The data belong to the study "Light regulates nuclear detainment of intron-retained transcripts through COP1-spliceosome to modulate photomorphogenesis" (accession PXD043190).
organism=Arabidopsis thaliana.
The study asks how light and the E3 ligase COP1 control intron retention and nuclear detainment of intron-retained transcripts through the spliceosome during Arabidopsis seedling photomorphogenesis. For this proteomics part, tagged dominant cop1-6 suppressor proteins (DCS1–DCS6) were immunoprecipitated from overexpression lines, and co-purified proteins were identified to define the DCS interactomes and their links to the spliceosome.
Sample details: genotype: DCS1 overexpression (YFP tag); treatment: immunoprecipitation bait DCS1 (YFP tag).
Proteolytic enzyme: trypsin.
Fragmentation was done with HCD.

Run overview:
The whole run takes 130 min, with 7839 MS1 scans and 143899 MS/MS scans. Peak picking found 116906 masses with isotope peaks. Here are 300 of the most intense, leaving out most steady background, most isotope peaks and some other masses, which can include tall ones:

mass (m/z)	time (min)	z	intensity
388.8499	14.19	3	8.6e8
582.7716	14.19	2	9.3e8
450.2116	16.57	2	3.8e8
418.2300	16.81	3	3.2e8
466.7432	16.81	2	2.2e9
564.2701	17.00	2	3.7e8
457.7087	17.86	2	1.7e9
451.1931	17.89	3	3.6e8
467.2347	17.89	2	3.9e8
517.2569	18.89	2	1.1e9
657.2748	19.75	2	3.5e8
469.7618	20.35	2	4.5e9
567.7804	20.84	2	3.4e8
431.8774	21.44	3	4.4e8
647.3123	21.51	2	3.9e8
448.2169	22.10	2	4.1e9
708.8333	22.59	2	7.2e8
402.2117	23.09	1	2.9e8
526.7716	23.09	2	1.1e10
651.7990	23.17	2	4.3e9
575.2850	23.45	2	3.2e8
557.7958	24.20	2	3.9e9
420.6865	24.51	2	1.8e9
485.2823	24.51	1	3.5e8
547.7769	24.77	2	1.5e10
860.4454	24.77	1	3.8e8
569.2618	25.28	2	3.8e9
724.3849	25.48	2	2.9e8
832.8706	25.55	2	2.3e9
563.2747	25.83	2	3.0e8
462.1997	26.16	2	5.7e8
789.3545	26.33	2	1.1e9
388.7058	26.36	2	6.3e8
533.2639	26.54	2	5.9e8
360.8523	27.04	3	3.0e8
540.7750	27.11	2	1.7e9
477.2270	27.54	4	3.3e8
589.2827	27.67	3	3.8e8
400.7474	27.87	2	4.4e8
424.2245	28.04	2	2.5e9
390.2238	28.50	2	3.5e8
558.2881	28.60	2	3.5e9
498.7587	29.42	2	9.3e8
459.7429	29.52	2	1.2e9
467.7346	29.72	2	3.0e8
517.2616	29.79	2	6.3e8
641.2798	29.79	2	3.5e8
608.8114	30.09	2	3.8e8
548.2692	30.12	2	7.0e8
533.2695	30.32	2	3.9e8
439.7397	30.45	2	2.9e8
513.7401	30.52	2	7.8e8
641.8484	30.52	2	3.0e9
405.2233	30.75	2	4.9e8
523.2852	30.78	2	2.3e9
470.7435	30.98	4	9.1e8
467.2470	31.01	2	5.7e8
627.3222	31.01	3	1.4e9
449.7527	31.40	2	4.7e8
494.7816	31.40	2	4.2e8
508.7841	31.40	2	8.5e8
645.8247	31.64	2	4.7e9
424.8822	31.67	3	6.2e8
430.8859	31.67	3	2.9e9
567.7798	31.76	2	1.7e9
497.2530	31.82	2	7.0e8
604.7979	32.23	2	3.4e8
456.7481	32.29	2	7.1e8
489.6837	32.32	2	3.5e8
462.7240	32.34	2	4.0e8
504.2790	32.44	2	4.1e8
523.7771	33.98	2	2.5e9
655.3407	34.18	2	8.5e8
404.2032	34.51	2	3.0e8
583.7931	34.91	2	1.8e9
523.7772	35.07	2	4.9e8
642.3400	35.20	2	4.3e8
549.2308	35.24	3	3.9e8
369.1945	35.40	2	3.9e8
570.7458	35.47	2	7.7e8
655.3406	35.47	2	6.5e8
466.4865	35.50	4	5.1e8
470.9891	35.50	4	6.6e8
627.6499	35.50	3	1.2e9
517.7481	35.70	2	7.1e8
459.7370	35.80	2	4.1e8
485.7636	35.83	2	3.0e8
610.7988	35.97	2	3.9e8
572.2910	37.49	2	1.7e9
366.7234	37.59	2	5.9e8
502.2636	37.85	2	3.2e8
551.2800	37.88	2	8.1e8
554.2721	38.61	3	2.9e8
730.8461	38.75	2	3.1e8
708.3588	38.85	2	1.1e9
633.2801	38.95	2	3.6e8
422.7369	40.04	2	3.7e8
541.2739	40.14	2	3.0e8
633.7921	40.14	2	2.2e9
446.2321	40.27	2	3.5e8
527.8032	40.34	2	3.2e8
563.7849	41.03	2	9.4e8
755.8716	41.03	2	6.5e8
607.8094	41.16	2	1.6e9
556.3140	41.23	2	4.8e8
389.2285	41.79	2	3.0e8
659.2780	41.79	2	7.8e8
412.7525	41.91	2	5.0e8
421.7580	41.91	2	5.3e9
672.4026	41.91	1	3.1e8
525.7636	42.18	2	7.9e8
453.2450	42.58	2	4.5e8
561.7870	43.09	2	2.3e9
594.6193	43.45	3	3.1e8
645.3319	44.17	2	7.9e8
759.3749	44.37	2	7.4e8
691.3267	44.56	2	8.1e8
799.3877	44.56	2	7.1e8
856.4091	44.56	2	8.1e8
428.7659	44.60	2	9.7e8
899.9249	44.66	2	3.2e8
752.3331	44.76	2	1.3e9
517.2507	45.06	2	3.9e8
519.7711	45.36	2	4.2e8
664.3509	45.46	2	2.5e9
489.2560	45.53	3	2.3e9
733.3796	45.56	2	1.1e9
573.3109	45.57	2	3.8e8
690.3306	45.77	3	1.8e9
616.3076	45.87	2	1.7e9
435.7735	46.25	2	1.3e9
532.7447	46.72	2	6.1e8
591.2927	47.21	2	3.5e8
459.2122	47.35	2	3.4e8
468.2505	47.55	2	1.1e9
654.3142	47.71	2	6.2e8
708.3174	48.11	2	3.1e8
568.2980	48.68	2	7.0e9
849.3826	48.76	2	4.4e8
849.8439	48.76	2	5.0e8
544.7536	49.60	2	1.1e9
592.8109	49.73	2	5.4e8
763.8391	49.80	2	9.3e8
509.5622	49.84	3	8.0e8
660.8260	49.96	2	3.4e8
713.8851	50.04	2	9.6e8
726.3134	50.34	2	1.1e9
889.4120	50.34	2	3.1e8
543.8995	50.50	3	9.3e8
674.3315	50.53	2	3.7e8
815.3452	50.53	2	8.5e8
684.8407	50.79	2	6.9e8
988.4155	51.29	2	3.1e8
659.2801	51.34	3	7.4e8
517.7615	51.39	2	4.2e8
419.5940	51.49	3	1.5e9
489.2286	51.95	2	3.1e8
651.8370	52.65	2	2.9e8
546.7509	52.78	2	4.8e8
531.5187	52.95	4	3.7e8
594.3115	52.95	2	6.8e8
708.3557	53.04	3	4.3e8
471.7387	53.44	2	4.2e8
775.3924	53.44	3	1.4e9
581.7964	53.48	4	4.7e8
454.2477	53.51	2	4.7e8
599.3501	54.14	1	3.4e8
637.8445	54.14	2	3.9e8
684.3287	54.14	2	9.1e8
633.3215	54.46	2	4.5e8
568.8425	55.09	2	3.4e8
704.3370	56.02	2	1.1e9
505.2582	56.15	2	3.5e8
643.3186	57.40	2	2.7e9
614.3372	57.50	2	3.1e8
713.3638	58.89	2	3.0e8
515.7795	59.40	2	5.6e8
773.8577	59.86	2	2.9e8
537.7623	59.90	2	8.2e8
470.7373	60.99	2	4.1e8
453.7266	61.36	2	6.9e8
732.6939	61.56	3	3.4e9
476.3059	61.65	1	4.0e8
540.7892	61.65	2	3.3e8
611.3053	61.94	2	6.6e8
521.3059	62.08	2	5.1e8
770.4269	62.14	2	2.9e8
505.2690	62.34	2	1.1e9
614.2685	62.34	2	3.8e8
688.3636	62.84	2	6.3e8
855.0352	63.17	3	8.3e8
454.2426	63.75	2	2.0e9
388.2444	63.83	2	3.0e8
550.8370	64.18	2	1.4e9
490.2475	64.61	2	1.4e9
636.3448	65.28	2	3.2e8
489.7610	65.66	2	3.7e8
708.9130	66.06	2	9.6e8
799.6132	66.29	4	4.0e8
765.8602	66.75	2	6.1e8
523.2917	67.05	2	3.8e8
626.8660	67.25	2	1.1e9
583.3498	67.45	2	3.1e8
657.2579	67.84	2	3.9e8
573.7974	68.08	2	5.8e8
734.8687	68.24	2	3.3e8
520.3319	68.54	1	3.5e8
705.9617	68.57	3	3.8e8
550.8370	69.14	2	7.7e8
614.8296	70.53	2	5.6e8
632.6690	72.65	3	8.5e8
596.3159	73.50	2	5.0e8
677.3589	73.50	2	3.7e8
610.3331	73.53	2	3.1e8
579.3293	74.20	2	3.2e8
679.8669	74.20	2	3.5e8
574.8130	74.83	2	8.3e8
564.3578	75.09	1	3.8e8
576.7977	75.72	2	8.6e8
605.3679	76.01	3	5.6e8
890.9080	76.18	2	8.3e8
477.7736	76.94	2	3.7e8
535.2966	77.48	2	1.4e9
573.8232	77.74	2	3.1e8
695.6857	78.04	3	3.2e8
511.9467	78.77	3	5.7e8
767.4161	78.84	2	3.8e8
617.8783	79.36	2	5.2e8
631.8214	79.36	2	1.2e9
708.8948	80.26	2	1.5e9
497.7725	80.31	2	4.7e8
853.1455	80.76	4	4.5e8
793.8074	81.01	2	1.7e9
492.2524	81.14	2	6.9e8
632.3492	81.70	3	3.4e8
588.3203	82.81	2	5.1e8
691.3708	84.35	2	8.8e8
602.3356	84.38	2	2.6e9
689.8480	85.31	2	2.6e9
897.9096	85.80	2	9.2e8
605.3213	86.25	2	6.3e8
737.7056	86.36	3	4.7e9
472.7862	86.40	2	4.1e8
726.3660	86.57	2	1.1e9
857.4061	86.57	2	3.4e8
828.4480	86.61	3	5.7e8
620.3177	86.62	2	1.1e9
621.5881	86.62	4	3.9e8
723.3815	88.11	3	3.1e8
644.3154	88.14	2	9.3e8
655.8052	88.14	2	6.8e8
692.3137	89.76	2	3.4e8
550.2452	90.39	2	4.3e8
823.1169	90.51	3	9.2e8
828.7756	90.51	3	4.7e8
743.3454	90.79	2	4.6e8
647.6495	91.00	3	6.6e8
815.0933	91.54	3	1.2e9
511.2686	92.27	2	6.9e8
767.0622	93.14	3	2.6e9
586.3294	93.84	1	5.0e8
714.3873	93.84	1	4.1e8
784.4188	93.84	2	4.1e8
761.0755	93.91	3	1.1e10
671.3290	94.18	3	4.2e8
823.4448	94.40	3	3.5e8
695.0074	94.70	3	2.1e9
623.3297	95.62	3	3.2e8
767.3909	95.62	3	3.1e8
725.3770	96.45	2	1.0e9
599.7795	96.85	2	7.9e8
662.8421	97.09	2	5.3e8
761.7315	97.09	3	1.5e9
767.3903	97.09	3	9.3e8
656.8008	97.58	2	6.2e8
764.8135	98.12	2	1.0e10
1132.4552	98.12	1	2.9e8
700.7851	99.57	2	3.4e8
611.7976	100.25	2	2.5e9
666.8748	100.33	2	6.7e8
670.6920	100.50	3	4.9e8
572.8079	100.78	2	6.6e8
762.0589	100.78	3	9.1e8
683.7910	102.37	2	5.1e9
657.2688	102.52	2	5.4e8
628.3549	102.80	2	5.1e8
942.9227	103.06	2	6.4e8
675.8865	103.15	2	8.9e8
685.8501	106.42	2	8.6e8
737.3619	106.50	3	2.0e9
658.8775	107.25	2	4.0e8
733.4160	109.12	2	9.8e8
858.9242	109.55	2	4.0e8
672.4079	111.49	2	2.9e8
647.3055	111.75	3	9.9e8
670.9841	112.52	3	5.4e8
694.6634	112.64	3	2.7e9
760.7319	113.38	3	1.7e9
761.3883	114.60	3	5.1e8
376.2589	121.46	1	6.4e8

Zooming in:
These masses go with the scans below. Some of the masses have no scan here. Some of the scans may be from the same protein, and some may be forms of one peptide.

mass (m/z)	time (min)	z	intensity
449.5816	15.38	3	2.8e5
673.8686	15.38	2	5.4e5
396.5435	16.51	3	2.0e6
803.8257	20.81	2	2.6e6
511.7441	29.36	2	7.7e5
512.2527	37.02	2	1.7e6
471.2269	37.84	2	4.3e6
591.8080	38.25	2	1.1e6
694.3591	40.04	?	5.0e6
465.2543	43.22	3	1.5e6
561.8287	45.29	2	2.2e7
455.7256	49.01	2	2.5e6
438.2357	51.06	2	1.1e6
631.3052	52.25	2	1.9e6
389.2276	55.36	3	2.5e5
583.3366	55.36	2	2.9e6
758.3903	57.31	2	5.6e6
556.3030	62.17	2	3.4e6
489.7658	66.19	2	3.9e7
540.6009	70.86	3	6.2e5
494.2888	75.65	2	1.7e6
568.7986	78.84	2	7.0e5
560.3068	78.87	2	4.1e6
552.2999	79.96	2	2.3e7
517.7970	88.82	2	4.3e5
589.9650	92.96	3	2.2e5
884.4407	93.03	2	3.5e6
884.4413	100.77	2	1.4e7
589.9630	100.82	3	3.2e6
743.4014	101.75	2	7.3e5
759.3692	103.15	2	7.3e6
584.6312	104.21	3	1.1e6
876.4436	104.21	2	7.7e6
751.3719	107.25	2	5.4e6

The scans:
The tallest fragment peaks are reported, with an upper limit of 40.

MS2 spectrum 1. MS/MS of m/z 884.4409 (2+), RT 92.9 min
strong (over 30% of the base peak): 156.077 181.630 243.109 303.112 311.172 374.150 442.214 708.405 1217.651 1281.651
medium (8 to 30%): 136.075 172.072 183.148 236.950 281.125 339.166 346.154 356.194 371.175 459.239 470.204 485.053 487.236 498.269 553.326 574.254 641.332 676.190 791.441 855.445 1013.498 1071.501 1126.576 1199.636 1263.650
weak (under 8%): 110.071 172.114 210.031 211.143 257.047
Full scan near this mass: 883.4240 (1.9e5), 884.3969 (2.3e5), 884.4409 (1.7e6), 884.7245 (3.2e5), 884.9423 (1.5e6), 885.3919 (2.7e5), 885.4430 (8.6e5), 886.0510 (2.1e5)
Peak assignments: {"y(1) +H": 156.077, "y(5)": 498.269, "y(7) +PL": 708.405, "y(8) +M(+15.99)": 855.445, "y(12)": 1281.651, "y(12)++": 641.332, "b(3) +MGN": 303.112, "b(4) +A": 374.150, "b(5) +L": 487.236, "y(8)-CH4SO": 791.441, "y(12)-CH4SO": 1217.651, "y(12)-H2O": 1263.650, "b(5)-NH3": 470.204, "a(4)": 346.154, "a(5)": 459.239, "internal-GN": 172.072, "internal-LP-CO": 183.148, "internal-LP": 211.143, "internal-GNA": 243.109, "internal-GNAL": 356.194, "internal-PLTDM(+15.99)": 574.254, "Imm-H": 110.071}
Top hit: MGNALPLTDM(+15.99)PLGTAIH
Probability correct: 0.99

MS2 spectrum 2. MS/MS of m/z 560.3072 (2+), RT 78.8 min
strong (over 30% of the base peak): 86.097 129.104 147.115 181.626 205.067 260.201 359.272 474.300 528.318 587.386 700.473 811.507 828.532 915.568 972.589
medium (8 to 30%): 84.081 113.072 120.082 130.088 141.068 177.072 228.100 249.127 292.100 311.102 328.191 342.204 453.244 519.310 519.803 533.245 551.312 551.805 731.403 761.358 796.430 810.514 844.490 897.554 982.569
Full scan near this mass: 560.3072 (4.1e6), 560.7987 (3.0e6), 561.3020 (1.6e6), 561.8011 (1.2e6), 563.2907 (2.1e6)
Peak assignments: {"y(1) +K": 147.115, "y(2) +L": 260.201, "y(3) +V": 359.272, "y(4) +D": 474.300, "y(5) +L": 587.386, "y(6) +L": 700.473, "y(7) +Q": 828.532, "y(8) +S": 915.568, "y(9) +G": 972.589, "b(2) +M(+15.99)G": 205.067, "b(3) +S": 292.100, "b(5) +QL": 533.245, "b(7) +LD": 761.358, "y(1)-H2O": 129.104, "y(1)-NH3": 130.088, "y(7)-H2O": 810.514, "y(7)-NH3": 811.507, "y(8)-H2O": 897.554, "b(2)-CH4SO": 141.068, "b(3)-CH4SO": 228.100, "b(8)-CH4SO": 796.430, "a(2)": 177.072, "precursor-CH4SO++": 528.318, "precursor-H2O++": 551.312, "precursor-NH3++": 551.805, "internal-LDV": 328.191, "Imm-K-NH3": 84.081, "Imm-L/I": 86.097}
Top hit: M(+15.99)GSQLLDVLK
Probability correct: 0.99

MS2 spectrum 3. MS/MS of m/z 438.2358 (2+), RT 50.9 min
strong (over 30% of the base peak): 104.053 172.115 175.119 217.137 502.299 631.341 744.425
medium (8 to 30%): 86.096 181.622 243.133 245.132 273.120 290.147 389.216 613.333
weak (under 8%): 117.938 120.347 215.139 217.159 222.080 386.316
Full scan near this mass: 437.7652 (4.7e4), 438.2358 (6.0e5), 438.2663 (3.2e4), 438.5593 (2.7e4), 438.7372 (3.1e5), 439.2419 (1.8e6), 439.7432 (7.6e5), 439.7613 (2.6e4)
Peak assignments: {"y(1) +R": 175.119, "y(2) +D": 290.147, "y(3) +V": 389.216, "y(4) +I": 502.299, "y(5) +E": 631.341, "y(6) +L": 744.425, "b(2) +ML": 245.132, "y(2)-NH3": 273.120, "y(5)-H2O": 613.333, "a(2)": 217.137, "internal-LE-CO": 215.139, "internal-LE": 243.133, "Imm-L/I": 86.096, "Imm-M": 104.053}
Top hit: MLEIVDR
Probability correct: 0.99

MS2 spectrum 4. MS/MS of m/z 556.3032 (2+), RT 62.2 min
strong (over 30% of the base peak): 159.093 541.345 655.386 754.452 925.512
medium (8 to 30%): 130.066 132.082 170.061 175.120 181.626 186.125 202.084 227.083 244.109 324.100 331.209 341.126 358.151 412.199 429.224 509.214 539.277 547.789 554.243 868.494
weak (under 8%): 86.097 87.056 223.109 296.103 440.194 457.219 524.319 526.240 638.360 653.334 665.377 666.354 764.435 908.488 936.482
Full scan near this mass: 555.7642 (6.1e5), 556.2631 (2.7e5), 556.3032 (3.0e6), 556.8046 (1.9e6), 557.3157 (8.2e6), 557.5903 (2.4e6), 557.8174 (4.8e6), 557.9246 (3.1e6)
Peak assignments: {"y(1) +R": 175.120, "y(3) +GV": 331.209, "y(5) +PI": 541.345, "y(6) +N": 655.386, "y(7) +V": 754.452, "y(8) +N": 868.494, "y(9) +G": 925.512, "b(2) +WG": 244.109, "b(3) +N": 358.151, "b(4) +V": 457.219, "y(5)-NH3": 524.319, "y(6)-NH3": 638.360, "y(9)-NH3": 908.488, "b(3)-NH3": 341.126, "b(4)-NH3": 440.194, "b(5)-NH3": 554.243, "a(4)": 429.224, "precursor-NH3++": 547.789, "Imm-L/I": 86.097, "Imm-N": 87.056, "Imm-W": 159.093}
Top hit: WGNVNPIGVR
Probability correct: 0.99

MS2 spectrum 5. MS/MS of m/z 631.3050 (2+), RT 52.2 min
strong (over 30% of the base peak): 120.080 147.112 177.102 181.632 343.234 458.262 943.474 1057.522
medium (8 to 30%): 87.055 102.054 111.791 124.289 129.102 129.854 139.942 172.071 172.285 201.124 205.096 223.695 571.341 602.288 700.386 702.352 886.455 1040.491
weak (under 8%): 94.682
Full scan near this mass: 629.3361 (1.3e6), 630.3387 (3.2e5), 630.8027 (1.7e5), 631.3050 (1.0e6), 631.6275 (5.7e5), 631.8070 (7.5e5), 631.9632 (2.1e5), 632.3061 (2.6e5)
Peak assignments: {"y(1) +K": 147.112, "y(3) +PV": 343.234, "y(4) +D": 458.262, "y(5) +I": 571.341, "y(6) +E": 700.386, "y(8) +GE": 886.455, "y(9) +G": 943.474, "y(10) +N": 1057.522, "b(2) +GF": 205.096, "y(1)-H2O": 129.102, "y(10)-NH3": 1040.491, "a(2)": 177.102, "internal-NG": 172.071, "Imm-N": 87.055, "Imm-E": 102.054, "Imm-F": 120.080}
Top hit: GFNGGEEIDPVK
Probability correct: 0.99

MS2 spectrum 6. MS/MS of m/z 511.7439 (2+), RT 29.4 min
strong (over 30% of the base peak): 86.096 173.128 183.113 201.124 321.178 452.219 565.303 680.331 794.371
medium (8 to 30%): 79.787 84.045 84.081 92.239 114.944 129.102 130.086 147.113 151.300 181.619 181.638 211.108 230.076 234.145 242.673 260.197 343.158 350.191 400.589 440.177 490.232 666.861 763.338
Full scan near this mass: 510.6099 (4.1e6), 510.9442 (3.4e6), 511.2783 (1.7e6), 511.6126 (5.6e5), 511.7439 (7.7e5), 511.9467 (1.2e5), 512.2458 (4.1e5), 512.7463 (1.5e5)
Peak assignments: {"y(1) +K": 147.113, "y(2) +S": 234.145, "y(3) +S": 321.178, "y(4) +M": 452.219, "y(5) +I": 565.303, "y(6) +D": 680.331, "y(7) +N": 794.371, "b(3) +EVN": 343.158, "y(1)-H2O": 129.102, "y(1)-NH3": 130.086, "b(2)-H2O": 211.108, "b(4)-H2O": 440.177, "a(2)": 201.124, "internal-ND": 230.076, "Imm-E-H2O": 84.045, "Imm-K-NH3": 84.081, "Imm-L/I": 86.096}
Top hit: EVNDIMSSK
Probability correct: 0.99

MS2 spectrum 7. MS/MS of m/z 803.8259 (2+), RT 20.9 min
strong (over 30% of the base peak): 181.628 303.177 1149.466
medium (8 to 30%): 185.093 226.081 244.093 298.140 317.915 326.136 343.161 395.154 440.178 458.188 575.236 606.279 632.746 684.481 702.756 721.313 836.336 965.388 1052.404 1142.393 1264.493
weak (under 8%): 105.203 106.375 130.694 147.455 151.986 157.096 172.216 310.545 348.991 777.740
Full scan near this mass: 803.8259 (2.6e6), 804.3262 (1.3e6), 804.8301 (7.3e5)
Peak assignments: {"y(2) +QR": 303.177, "y(5) +STD": 606.279, "y(6) +D": 721.313, "y(7) +D": 836.336, "y(8) +E": 965.388, "y(9) +S": 1052.404, "y(10) +P": 1149.466, "y(10)++": 575.236, "y(11) +D": 1264.493, "y(11)++": 632.746, "b(2) +QD": 244.093, "b(3) +V": 343.161, "b(4) +D": 458.188, "b(2)-H2O": 226.081, "b(3)-NH3": 326.136, "b(4)-H2O": 440.178, "internal-PS-CO": 157.096, "internal-PS": 185.093}
Top hit: QDVDPSEDDSTDQR
Probability correct: 0.99

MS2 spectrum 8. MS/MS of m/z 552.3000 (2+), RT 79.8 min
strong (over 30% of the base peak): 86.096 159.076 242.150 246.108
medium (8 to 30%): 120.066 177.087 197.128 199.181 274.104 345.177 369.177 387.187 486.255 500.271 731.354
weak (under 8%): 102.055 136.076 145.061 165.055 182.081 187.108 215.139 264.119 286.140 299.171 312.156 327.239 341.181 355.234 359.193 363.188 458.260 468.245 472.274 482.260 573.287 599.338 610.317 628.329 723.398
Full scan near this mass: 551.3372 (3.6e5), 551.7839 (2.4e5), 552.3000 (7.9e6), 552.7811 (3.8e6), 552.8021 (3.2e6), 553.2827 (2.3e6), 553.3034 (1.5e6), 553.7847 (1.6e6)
Peak assignments: {"y(1) +T": 120.066, "y(2) +G": 177.087, "y(3) +S": 264.119, "y(4) +V": 363.188, "b(3) +GAI": 242.150, "b(4) +I": 355.234, "b(7) +GDT": 628.329, "y(1)-H2O": 102.055, "y(2)-H2O": 159.076, "y(3)-H2O": 246.108, "y(4)-H2O": 345.177, "y(5)-H2O": 458.260, "y(8)-H2O": 731.354, "b(7)-H2O": 610.317, "b(8)-H2O": 723.398, "a(4)": 327.239, "internal-SG": 145.061, "internal-VS": 187.108, "internal-TI-H2O": 197.128, "internal-TI": 215.139, "internal-GDT": 274.104, "internal-IGD": 286.140, "internal-IGDT": 387.187, "Imm-L/I": 86.096}
Top hit: GAIIGDTIVSGT
Probability correct: 0.99

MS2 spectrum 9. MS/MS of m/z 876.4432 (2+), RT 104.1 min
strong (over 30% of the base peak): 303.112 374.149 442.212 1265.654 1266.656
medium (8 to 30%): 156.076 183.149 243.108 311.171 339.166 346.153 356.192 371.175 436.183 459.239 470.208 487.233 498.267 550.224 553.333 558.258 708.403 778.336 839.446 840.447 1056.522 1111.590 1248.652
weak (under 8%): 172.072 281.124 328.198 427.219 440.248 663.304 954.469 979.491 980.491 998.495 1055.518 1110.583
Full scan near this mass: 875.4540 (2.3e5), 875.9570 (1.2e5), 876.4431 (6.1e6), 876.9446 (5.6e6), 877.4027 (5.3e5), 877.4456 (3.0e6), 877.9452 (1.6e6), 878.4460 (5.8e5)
Against scan 1, the neutral mass is about 16.00 Da lighter. Shared peaks include scan 1's b(3), b(4), b(5), y(1), y(5) and y(7). Moved by the same mass: that scan's y(8) to 839.446, y(12) to 1265.654.
Peak assignments: {"y(1) +H": 156.076, "y(5)": 498.267, "y(7) +PL": 708.403, "y(8) +M": 839.446, "y(9) +D": 954.469, "y(10) +T": 1055.518, "y(12) +PL": 1265.654, "b(3) +MGN": 303.112, "b(4) +A": 374.149, "b(5) +L": 487.233, "b(5)-NH3": 470.208, "a(4)": 346.153, "a(5)": 459.239, "internal-GNA": 243.108, "internal-GNAL": 356.192, "internal-PLTD": 427.219, "internal-PLGTA": 440.248, "internal-PLGTAI": 553.333, "internal-PLTDM": 558.258}
Top hit: MGNALPLTDMPLGTAIH
Probability correct: 0.99

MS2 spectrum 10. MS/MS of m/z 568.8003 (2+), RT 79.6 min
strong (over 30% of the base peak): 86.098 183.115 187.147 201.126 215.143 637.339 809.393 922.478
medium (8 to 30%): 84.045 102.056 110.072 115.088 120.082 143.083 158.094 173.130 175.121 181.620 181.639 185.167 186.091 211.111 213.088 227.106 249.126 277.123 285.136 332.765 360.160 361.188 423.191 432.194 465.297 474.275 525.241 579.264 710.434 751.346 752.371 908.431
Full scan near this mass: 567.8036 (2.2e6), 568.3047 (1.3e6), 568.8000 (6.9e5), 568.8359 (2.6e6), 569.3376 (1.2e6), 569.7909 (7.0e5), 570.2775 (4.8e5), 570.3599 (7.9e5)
Peak assignments: {"y(1) +R": 175.121, "y(3) +GE": 361.188, "y(4) +L": 474.275, "y(5) +Y": 637.339, "y(6) +D": 752.371, "y(7) +G": 809.393, "y(8) +I": 922.478, "b(2) +TL": 215.143, "y(1)-NH3": 158.094, "a(2)": 187.147, "Imm-E-H2O": 84.045, "Imm-L/I": 86.098, "Imm-E": 102.056}
Top hit: TLIGDYLGER
Probability correct: 0.99

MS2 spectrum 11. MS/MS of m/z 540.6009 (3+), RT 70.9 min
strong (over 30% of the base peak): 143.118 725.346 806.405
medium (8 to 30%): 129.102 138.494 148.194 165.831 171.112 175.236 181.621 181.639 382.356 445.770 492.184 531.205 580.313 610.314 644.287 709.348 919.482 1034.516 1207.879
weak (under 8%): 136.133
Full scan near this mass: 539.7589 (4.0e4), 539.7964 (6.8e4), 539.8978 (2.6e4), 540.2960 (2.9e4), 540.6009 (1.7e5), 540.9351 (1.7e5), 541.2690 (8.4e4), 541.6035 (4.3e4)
Peak assignments: {"y(4)": 580.313, "y(5) +E": 709.348, "y(6) +P": 806.405, "y(7) +L": 919.482, "y(8) +D": 1034.516, "y(10)++ +GK": 610.314, "y(12)++ +DD": 725.346, "b(2) +GI": 171.112, "a(2)": 143.118}
Top hit: GIDDGKDLPEEYLR
Probability correct: 0.99

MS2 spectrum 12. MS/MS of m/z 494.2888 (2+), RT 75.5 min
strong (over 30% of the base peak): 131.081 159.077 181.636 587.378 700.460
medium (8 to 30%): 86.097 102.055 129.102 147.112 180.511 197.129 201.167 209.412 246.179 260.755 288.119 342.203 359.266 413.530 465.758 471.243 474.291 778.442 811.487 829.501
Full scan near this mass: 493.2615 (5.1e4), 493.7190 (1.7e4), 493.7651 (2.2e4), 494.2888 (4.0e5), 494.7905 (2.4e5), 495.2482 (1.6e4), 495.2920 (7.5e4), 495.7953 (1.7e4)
Peak assignments: {"y(1) +K": 147.112, "y(2) +V": 246.179, "y(3) +I": 359.266, "y(4) +D": 474.291, "y(5) +L": 587.378, "y(6) +I": 700.460, "y(7) +E": 829.501, "b(2) +SA": 159.077, "b(3) +E": 288.119, "y(1)-H2O": 129.102, "y(7)-H2O": 811.487, "a(2)": 131.081, "internal-ILD": 342.203, "internal-EILD": 471.243, "Imm-L/I": 86.097, "Imm-E": 102.055}
Top hit: SAEILDIVK
Probability correct: 0.99

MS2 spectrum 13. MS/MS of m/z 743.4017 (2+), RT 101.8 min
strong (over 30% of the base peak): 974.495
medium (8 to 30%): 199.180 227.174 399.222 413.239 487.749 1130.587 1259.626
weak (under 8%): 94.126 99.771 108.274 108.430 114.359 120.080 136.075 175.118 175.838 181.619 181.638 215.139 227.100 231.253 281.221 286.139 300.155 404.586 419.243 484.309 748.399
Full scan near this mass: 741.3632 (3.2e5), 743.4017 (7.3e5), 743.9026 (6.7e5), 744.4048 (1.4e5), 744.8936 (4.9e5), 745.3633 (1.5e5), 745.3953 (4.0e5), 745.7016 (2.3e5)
Peak assignments: {"y(1) +R": 175.118, "y(3) +ML": 419.243, "y(6) +TLD": 748.399, "y(8) +PE": 974.495, "y(8)++": 487.749, "y(10) +GV": 1130.587, "y(11) +E": 1259.626, "b(2) +LI": 227.174, "b(4) +EG": 413.239, "a(2)": 199.180, "internal-TL": 215.139, "internal-PE": 227.100, "internal-EGV": 286.139, "internal-IEG": 300.155, "internal-IEGV": 399.222}
Top hit: LIEGVPETLDMLR
Probability correct: 0.99

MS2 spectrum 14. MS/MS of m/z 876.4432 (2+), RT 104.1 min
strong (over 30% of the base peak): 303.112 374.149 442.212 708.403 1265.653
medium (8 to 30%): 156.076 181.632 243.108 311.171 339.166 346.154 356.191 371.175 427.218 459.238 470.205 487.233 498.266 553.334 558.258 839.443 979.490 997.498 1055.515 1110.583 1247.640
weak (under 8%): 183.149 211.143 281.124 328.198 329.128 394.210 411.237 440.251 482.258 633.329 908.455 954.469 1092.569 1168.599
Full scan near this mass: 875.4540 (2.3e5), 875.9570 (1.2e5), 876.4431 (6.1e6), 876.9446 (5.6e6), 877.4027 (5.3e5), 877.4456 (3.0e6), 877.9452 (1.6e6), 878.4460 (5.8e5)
Same precursor as scan 9 and at about the same time. The peaks in common include scan 9's b(5), y(1), y(5), y(7), y(8), y(9), y(10) and y(12).
Peak assignments: {"y(1) +H": 156.076, "y(5)": 498.266, "y(7) +PL": 708.403, "y(8) +M": 839.443, "y(9) +D": 954.469, "y(10) +T": 1055.515, "y(11) +L": 1168.599, "y(12) +P": 1265.653, "y(12)++": 633.329, "b(3) +MGN": 303.112, "b(4) +A": 374.149, "b(5) +L": 487.233, "y(12)-H2O": 1247.640, "b(5)-NH3": 470.205, "a(4)": 346.154, "a(5)": 459.238, "internal-LP-CO": 183.149, "internal-LP": 211.143, "internal-GNA": 243.108, "internal-GNAL": 356.191, "internal-PLTD": 427.218, "internal-PLGTA": 440.251, "internal-PLGTAI": 553.334, "internal-PLTDM": 558.258}
Top hit: MGNALPLTDMPLGTAIH
Probability correct: 0.99

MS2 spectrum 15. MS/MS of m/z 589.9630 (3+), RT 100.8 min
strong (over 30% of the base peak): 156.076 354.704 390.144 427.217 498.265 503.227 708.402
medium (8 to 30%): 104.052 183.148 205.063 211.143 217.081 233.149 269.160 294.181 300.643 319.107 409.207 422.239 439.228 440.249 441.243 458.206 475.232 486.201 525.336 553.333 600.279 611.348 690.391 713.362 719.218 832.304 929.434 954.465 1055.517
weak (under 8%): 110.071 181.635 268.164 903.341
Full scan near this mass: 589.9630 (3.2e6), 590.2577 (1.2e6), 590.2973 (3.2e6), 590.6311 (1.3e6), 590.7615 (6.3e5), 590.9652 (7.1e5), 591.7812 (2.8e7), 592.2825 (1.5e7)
Same neutral mass as scan 1, in a different charge state, but 8 min later. A modification may sit on another residue here, which would move the fragments between the two sites. Recurring here: that scan's y(1), y(5) and y(7).
Peak assignments: {"y(1) +H": 156.076, "y(2) +I": 269.160, "y(4) +TA": 441.243, "y(5) +G": 498.265, "y(6) +L": 611.348, "y(7) +P": 708.402, "y(7)++": 354.704, "y(9) +DM": 954.465, "y(10) +T": 1055.517, "b(2) +M(+15.99)G": 205.063, "b(3) +N": 319.107, "b(4) +A": 390.144, "b(5) +L": 503.227, "b(6) +P": 600.279, "b(7) +L": 713.362, "b(9) +TD": 929.434, "y(7)-H2O": 690.391, "b(5)-CH4SO": 439.228, "b(5)-NH3": 486.201, "a(5)": 475.232, "internal-LP-CO": 183.148, "internal-LP": 211.143, "internal-TD": 217.081, "internal-PLG": 268.164, "internal-PLTD": 427.217, "internal-PLGTA": 440.249, "internal-PLGTAI": 553.333, "Imm-M": 104.052, "Imm-H": 110.071}
Top hit: M(+15.99)GNALPLTDMPLGTAIH
Probability correct: 0.99

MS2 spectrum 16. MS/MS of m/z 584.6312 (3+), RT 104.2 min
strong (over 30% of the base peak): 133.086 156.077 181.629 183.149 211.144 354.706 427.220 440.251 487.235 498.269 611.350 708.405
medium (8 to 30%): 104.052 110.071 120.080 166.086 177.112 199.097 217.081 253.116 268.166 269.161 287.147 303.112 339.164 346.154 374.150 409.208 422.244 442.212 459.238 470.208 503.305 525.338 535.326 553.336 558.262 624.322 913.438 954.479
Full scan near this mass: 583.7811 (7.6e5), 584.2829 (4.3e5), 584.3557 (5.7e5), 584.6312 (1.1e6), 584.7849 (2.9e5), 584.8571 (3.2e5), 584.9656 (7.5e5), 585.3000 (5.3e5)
The same neutral mass as scan 9, at another charge and at about the same time. Shared peaks include scan 9's b(3), b(4), b(5), y(1), y(5), y(7) and y(9).
Peak assignments: {"y(1) +H": 156.077, "y(2) +I": 269.161, "y(5) +GTA": 498.269, "y(6) +L": 611.350, "y(7) +P": 708.405, "y(7)++": 354.706, "y(9) +DM": 954.479, "b(3) +MGN": 303.112, "b(4) +A": 374.150, "b(5) +L": 487.235, "b(9)": 913.438, "y(12)-H2O++": 624.322, "b(5)-NH3": 470.208, "a(4)": 346.154, "a(5)": 459.238, "internal-LP-CO": 183.149, "internal-LP": 211.144, "internal-TD": 217.081, "internal-PLG": 268.166, "internal-PLTD": 427.220, "internal-PLGTA": 440.251, "internal-PLGTAI": 553.336, "internal-PLTDM": 558.262, "Imm-M": 104.052, "Imm-H": 110.071}
Top hit: MGNALPLTDMPLGTAIH
Probability correct: 0.99

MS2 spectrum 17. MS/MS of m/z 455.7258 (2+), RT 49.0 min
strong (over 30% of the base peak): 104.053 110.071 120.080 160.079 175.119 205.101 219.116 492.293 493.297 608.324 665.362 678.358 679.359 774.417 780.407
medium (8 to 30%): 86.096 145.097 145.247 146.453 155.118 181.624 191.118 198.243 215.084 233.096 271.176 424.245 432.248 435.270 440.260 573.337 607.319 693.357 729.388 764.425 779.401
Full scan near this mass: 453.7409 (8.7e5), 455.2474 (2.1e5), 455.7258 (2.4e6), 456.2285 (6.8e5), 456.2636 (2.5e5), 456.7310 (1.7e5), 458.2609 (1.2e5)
Peak assignments: {"y(1) +R": 175.119, "y(3) +FI": 435.270, "y(4) +G": 492.293, "y(5) +D": 607.319, "y(6) +A": 678.358, "y(7) +T": 779.401, "b(2) +MT": 233.096, "y(2)-NH3": 271.176, "b(2)-H2O": 215.084, "a(2)": 205.101, "Imm-L/I": 86.096, "Imm-M": 104.053, "Imm-F": 120.080}
Top hit: MTADGFIR
Probability correct: 0.99

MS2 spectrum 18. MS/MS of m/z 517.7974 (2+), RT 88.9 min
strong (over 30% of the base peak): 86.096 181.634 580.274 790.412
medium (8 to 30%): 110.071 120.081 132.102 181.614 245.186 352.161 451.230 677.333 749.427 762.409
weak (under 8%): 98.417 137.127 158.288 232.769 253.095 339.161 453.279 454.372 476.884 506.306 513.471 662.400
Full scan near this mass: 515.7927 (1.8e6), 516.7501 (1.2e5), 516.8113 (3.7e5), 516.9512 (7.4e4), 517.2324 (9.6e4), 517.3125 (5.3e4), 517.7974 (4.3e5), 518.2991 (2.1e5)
Peak assignments: {"y(1) +L": 132.102, "y(2) +L": 245.186, "b(2) +HD": 253.095, "b(3) +V": 352.161, "b(4) +V": 451.230, "b(5) +E": 580.274, "b(6) +P": 677.333, "b(6)++": 339.161, "b(7) +I": 790.412, "Imm-L/I": 86.096, "Imm-H": 110.071}
Top hit: HDVVEPILL
Probability correct: 0.99

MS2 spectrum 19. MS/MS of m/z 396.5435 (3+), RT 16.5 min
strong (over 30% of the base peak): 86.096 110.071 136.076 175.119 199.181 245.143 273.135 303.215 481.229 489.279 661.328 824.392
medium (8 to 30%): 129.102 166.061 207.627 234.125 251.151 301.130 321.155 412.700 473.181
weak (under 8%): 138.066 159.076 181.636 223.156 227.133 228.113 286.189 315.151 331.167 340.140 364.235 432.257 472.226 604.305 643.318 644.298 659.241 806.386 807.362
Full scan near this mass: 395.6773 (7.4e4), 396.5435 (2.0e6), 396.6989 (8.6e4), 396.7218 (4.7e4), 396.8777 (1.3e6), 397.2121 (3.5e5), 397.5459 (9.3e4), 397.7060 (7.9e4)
Peak assignments: {"y(1) +R": 175.119, "y(2) +K": 303.215, "y(3) +E": 432.257, "y(4) +G": 489.279, "y(4)++": 245.143, "y(5) +D": 604.305, "y(6) +G": 661.328, "y(6)++": 331.167, "y(7) +Y": 824.392, "y(7)++": 412.700, "y(8)++ +H": 481.229, "y(8)+++": 321.155, "b(3) +LIH": 364.235, "y(2)-NH3": 286.189, "y(3)-H2O++": 207.627, "y(6)-H2O": 643.318, "y(6)-NH3": 644.298, "y(7)-H2O": 806.386, "y(7)-NH3": 807.362, "y(8)-H2O++": 472.226, "a(2)": 199.181, "internal-IH-CO": 223.156, "internal-IH": 251.151, "internal-HY-CO": 273.135, "internal-HY": 301.130, "internal-HYGD": 473.181, "Imm-L/I": 86.096, "Imm-H": 110.071, "Imm-Y": 136.076}
Top hit: LIHYGDGEKR
Probability correct: 0.99

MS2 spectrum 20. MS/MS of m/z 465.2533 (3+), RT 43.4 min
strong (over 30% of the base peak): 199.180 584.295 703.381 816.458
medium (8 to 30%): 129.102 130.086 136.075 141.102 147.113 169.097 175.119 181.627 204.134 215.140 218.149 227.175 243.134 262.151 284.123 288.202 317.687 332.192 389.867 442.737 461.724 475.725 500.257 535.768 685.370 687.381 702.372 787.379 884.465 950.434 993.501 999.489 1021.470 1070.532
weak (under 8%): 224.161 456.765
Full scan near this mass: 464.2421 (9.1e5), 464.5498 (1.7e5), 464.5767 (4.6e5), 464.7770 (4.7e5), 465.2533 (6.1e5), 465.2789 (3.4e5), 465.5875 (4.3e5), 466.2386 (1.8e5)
Peak assignments: {"y(1) +K": 147.113, "y(2) +A": 218.149, "y(7)": 884.465, "y(7)++": 442.737, "y(8) +D": 999.489, "y(8)++": 500.257, "y(9) +A": 1070.532, "y(9)++": 535.768, "y(10)++ +P": 584.295, "y(10)+++": 389.867, "b(2) +LL": 227.175, "y(1)-H2O": 129.102, "y(1)-NH3": 130.086, "a(2)": 199.180, "internal-PA-CO": 141.102, "internal-PA": 169.097, "internal-PAD": 284.123, "Imm-Y": 136.075}
Top hit: LLPADSRPYYAK
Probability correct: 0.99

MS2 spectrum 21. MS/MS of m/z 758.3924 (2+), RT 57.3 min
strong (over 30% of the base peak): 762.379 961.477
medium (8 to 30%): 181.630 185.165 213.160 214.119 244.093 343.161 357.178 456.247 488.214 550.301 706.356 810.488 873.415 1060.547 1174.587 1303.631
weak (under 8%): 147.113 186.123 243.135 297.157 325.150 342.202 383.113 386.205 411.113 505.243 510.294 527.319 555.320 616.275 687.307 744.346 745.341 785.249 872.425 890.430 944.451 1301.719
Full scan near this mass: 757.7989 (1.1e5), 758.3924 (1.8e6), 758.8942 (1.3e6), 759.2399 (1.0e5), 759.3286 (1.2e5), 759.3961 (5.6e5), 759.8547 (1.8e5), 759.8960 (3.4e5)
Peak assignments: {"y(1) +K": 147.113, "y(4) +FQQ": 550.301, "y(6) +PD": 762.379, "y(7) +Q": 890.430, "y(8) +A": 961.477, "y(9) +V": 1060.547, "y(10) +N": 1174.587, "y(11) +E": 1303.631, "b(2) +VL": 213.160, "b(3) +E": 342.202, "b(4) +N": 456.247, "b(5) +V": 555.320, "y(3)-NH3": 386.205, "y(7)-H2O": 872.425, "y(7)-NH3": 873.415, "y(8)-NH3": 944.451, "a(2)": 185.165, "a(5)": 527.319, "internal-NV-CO": 186.123, "internal-NV": 214.119, "internal-LE": 243.135, "internal-EN": 244.093, "internal-AQP": 297.157, "internal-ENV-H2O": 325.150, "internal-ENV": 343.161, "internal-LEN": 357.178, "internal-QPDF": 488.214, "internal-PDFQQ": 616.275}
Top hit: VLENVAQPDFQQK
Probability correct: 0.99

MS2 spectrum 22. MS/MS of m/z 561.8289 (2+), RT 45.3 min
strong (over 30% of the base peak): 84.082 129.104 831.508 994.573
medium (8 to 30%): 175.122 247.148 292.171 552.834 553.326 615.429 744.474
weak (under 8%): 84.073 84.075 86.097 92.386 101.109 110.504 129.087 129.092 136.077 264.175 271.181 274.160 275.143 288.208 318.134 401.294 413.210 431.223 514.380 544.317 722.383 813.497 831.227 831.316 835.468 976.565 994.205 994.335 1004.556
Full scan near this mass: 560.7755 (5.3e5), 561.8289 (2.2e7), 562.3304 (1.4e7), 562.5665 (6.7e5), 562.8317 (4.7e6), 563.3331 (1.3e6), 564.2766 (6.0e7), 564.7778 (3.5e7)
Peak assignments: {"y(1) +R": 175.122, "y(2) +L": 288.208, "y(3) +I": 401.294, "y(4) +L": 514.380, "y(5) +T": 615.429, "y(6) +E": 744.474, "y(7) +S": 831.508, "y(8) +Y": 994.573, "b(2) +KY": 292.171, "b(6)": 722.383, "b(7) +I": 835.468, "y(2)-NH3": 271.181, "y(7)-H2O": 813.497, "y(8)-H2O": 976.565, "b(2)-H2O": 274.160, "b(2)-NH3": 275.143, "a(1)": 101.109, "a(2)": 264.175, "precursor-H2O++": 552.834, "precursor-NH3++": 553.326, "internal-SET": 318.134, "internal-SETL": 431.223, "Imm-K-NH3": 84.082, "Imm-L/I": 86.097, "Imm-Y": 136.077}
Top hit: KYSETLILR
Probability correct: 0.99

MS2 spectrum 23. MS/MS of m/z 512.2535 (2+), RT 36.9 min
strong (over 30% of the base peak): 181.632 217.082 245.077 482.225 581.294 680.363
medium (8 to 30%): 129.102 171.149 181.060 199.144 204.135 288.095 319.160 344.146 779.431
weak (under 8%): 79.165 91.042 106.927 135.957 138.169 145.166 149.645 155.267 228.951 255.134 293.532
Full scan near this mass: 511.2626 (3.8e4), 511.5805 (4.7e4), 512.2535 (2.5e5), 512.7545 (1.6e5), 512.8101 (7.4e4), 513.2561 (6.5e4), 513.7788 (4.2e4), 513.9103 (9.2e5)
Peak assignments: {"y(2) +GK": 204.135, "y(3) +D": 319.160, "y(4) +Y": 482.225, "y(5) +V": 581.294, "y(6) +V": 680.363, "y(7) +V": 779.431, "b(2) +DE": 245.077, "b(3) +V": 344.146, "y(1)-H2O": 129.102, "a(2)": 217.082, "internal-VV-CO": 171.149, "internal-VV": 199.144}
Top hit: DEVVVYDGK
Probability correct: 0.99

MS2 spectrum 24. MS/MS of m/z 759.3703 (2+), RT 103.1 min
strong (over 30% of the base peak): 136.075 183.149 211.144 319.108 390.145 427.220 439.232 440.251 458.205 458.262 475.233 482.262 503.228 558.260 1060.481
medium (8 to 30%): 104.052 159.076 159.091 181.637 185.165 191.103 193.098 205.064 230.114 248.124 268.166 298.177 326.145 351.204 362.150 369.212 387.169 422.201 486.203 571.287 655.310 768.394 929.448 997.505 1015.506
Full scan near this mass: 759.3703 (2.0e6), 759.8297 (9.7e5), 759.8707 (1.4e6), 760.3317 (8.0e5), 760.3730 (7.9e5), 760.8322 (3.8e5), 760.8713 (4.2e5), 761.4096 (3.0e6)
Relative to scan 15, this peptide measures about 250.14 Da lighter. Shared peaks include that scan's b(2), b(3), b(4), b(5) and b(9). Shifted by that mass: scan 15's y(4) to 191.103 (y(2) here), y(5) to 248.124 (y(3) here), y(7) to 458.262 (y(5) here).
Peak assignments: {"y(2) +TA": 191.103, "y(3) +G": 248.124, "y(5) +PL": 458.262, "y(10)": 1015.506, "b(2) +M(+15.99)G": 205.064, "b(3) +N": 319.108, "b(4) +A": 390.145, "b(5) +L": 503.228, "b(9)": 929.448, "b(10) +M": 1060.481, "y(3)-H2O": 230.114, "y(5)-H2O": 440.251, "y(6)-H2O": 571.287, "y(10)-H2O": 997.505, "b(4)-CH4SO": 326.145, "b(5)-CH4SO": 439.232, "b(5)-NH3": 486.203, "a(4)": 362.150, "a(5)": 475.233, "internal-GT": 159.076, "internal-LP-CO": 183.149, "internal-LP": 211.144, "internal-PLG": 268.166, "internal-PLGT": 369.212, "internal-PLTD": 427.220, "internal-PLTDM": 558.260, "internal-PLTDMP": 655.310, "Imm-M": 104.052}
Top hit: M(+15.99)GNALPLTDMPLGTA
Probability correct: 0.99

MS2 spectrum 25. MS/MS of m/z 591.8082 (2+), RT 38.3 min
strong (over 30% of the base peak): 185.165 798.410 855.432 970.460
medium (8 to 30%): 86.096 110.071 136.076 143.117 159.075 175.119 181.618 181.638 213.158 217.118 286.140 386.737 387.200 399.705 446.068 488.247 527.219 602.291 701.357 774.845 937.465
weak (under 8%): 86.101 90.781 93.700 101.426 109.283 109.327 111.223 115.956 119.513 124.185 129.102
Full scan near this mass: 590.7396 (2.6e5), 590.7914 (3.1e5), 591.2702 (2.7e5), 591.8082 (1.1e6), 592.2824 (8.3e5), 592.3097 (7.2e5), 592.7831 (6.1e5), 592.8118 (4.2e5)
Peak assignments: {"y(1) +R": 175.119, "y(3) +PD": 387.200, "y(4) +T": 488.247, "y(5) +N": 602.291, "y(6) +V": 701.357, "y(7) +P": 798.410, "y(7)++": 399.705, "y(8) +G": 855.432, "y(9) +D": 970.460, "b(2) +VL": 213.158, "a(2)": 185.165, "internal-LDG": 286.140, "Imm-L/I": 86.096}
Top hit: VLDGPVNTPDR
Probability correct: 0.99

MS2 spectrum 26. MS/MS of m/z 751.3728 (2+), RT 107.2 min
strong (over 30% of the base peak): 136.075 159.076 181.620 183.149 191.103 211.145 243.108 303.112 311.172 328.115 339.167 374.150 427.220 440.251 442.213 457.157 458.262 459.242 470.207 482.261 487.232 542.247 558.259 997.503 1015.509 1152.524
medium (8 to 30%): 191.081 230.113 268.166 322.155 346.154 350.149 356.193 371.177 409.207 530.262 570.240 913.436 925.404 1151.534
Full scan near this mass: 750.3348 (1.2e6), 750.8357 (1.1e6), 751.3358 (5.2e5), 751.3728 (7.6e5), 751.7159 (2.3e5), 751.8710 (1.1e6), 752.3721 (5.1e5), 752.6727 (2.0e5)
Compared with scan 24, this peptide measures about 16.00 Da lighter. Recurring here: that scan's y(2), y(5) and y(10). Moved by the same mass: that scan's b(3) to 303.112, b(4) to 374.150, b(5) to 487.232, b(9) to 913.436.
Peak assignments: {"y(2) +TA": 191.103, "y(5) +PLG": 458.262, "y(10)": 1015.509, "b(3) +MGN": 303.112, "b(4) +A": 374.150, "b(5) +L": 487.232, "b(9)": 913.436, "y(3)-H2O": 230.113, "y(5)-H2O": 440.251, "y(10)-H2O": 997.503, "b(5)-NH3": 470.207, "a(4)": 346.154, "internal-GNA": 243.108, "internal-PLG": 268.166, "internal-GNAL": 356.193, "internal-PLTD": 427.220, "internal-PLTDM": 558.259}
Top hit: MGNALPLTDMPLGTA
Probability correct: 0.90

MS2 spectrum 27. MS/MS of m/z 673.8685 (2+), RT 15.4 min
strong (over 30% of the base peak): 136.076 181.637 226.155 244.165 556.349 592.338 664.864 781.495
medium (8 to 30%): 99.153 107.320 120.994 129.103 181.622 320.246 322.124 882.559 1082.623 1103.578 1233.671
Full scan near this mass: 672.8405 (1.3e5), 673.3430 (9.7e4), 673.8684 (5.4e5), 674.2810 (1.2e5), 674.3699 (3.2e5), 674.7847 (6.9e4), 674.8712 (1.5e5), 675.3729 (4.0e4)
Peak assignments: {"y(2) +PK": 244.165, "y(5) +PSK": 556.349, "y(7) +PK": 781.495, "y(10) +EAT": 1082.623, "y(11)++ +T": 592.338, "b(10)": 1103.578, "y(1)-H2O": 129.103, "y(2)-H2O": 226.155, "precursor-H2O++": 664.864, "Imm-Y": 136.076}
Top hit: YTEATPKPSKPK
Probability correct: 0.90

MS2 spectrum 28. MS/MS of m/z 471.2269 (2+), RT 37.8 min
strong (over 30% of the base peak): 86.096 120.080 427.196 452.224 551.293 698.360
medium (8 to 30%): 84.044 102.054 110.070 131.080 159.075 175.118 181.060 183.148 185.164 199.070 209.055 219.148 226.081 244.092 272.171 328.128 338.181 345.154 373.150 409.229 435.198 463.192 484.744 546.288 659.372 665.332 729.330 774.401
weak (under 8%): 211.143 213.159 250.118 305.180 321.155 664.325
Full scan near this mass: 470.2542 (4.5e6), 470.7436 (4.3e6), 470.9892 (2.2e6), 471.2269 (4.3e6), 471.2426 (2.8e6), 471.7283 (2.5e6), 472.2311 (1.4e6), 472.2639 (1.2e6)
Peak assignments: {"y(1) +R": 175.118, "y(2) +Y": 338.181, "y(3) +N": 452.224, "y(4) +V": 551.293, "y(5) +F": 698.360, "b(2) +EN": 244.092, "y(2)-NH3": 321.155, "y(3)-NH3": 435.198, "b(2)-H2O": 226.081, "b(3)-H2O": 373.150, "a(1)": 102.054, "Imm-E-H2O": 84.044, "Imm-F": 120.080}
Top hit: ENFVNYR
Probability correct: 0.99

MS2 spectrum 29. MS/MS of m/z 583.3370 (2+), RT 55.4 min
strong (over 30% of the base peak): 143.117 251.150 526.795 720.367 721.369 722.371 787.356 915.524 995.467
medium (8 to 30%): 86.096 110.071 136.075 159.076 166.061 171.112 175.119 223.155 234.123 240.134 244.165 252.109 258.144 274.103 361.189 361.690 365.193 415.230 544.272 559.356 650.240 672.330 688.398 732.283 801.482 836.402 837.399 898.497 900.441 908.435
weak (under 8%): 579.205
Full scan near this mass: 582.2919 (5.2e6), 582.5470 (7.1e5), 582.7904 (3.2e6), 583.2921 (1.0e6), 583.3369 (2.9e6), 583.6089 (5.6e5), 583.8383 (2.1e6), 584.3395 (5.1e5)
Peak assignments: {"y(1) +R": 175.119, "y(5)": 559.356, "y(6) +E": 688.398, "y(7) +I": 801.482, "y(8) +N": 915.524, "y(9)++ +H": 526.795, "b(2) +IH": 251.150, "b(3) +N": 365.193, "y(8)-NH3": 898.497, "a(2)": 223.155, "Imm-L/I": 86.096, "Imm-H": 110.071}
Top hit: IHNIEITLGR
Probability correct: 0.99

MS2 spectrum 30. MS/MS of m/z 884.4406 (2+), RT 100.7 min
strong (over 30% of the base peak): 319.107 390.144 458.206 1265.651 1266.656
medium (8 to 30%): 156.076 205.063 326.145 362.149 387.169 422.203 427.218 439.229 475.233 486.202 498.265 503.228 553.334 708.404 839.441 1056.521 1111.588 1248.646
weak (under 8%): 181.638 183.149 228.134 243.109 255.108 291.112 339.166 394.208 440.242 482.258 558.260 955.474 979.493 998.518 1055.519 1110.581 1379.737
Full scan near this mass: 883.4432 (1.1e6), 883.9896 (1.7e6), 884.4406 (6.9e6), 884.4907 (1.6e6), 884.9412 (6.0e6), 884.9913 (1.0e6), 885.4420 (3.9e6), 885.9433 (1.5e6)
Same neutral mass as scan 15, in a different charge state and at about the same time. The peaks in common include scan 15's b(2), b(3), b(4), b(5), y(1), y(5), y(7) and y(10).
Peak assignments: {"y(1) +H": 156.076, "y(5)": 498.265, "y(7) +PL": 708.404, "y(8) +M": 839.441, "y(10) +TD": 1055.519, "y(12) +PL": 1265.651, "b(2) +M(+15.99)G": 205.063, "b(3) +N": 319.107, "b(4) +A": 390.144, "b(5) +L": 503.228, "b(3)-CH4SO": 255.108, "b(4)-CH4SO": 326.145, "b(5)-CH4SO": 439.229, "b(5)-NH3": 486.202, "a(3)": 291.112, "a(4)": 362.149, "a(5)": 475.233, "internal-GNA": 243.109, "internal-PLTD": 427.218, "internal-PLGTAI": 553.334, "internal-PLTDM": 558.260}
Top hit: M(+15.99)GNALPLTDMPLGTAIH
Probability correct: 0.99

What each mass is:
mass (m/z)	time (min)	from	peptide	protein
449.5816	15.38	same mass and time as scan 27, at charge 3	YTEATPKPSKPK	Transmembrane protein (A0A178VDT3)
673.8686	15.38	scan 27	YTEATPKPSKPK	Transmembrane protein (A0A178VDT3)
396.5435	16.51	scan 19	LIHYGDGEKR	rpl2-A
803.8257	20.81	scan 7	QDVDPSEDDSTDQR	BIG3
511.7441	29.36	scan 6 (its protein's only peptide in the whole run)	EVNDIMSSK	DPL1 (rests on one peptide)
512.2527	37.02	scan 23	DEVVVYDGK	STR1
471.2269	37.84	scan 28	ENFVNYR	At3g19508
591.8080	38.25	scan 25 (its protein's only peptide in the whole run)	VLDGPVNTPDR	PEP (rests on one peptide)
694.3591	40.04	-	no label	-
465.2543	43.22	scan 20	LLPADSRPYYAK	At3g19508
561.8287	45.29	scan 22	KYSETLILR	rpl2-A
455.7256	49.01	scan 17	MTADGFIR	BIG3
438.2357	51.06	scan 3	MLEIVDR	BIG3
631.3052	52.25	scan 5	GFNGGEEIDPVK	PAP10
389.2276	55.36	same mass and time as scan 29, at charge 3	IHNIEITLGR	rpl2-A
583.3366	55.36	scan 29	IHNIEITLGR	rpl2-A
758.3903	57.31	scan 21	VLENVAQPDFQQK	BIG3
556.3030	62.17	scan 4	WGNVNPIGVR	UXS2 (or a close relative)
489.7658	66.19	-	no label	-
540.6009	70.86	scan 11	GIDDGKDLPEEYLR	BIG3
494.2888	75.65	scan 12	SAEILDIVK	COG4
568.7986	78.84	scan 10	TLIGDYLGER	BIG3 (or a close relative)
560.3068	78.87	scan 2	M(+15.99)GSQLLDVLK	Transmembrane protein (A0A178VDT3)
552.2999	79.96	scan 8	GAIIGDTIVSGT	rpl2-A
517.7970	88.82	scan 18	HDVVEPILL	UXS2 (or a close relative)
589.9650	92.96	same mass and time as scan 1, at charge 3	MGNALPLTDM(+15.99)PLGTAIH	rpl2-A
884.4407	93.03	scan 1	MGNALPLTDM(+15.99)PLGTAIH	rpl2-A
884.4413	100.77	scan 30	M(+15.99)GNALPLTDMPLGTAIH	rpl2-A
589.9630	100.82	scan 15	M(+15.99)GNALPLTDMPLGTAIH	rpl2-A
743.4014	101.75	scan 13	LIEGVPETLDMLR	PGLP1B (or a close relative)
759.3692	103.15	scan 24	M(+15.99)GNALPLTDMPLGTA	rpl2-A
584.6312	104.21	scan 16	MGNALPLTDMPLGTAIH	rpl2-A
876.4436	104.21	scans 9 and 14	MGNALPLTDMPLGTAIH	rpl2-A
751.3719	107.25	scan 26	MGNALPLTDMPLGTA	rpl2-A

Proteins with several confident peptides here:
- Scans 1, 8, 9, 14, 15, 16, 19, 22, 24, 26, 29 and 30: 6 peptides of Large ribosomal subunit protein uL2cz/uL2cy (rpl2-A, P56791). These scans cover residues 91-100, 107-118, 124-148 and 262-270 of its 274 residues.
- Scans 2 and 27: 2 peptides of Transmembrane protein (AXX17_At3g50660, A0A178VDT3). These scans cover residues 107-128 of its 201 residues.
- Scans 3, 7, 10, 11, 17 and 21: 6 peptides of Brefeldin A-inhibited guanine nucleotide-exchange protein 3 (BIG3, Q9LPC5). These scans cover residues 447-459, 556-562, 656-665, 755-762, 766-779 and 1390-1403 of its 1750 residues. 1 of the peptides could also come from a close relative.
- Scans 4 and 18: 2 peptides of UDP-glucuronic acid decarboxylase 2 (UXS2, Q9LZI2). These scans cover residues 173-181 and 249-258 of its 445 residues. Each could also come from a close relative.
- Scans 20 and 28: 2 peptides of LYR motif-containing protein At3g19508 (At3g19508, Q1G3M2). These scans cover residues 17-28 and 32-38 of its 81 residues.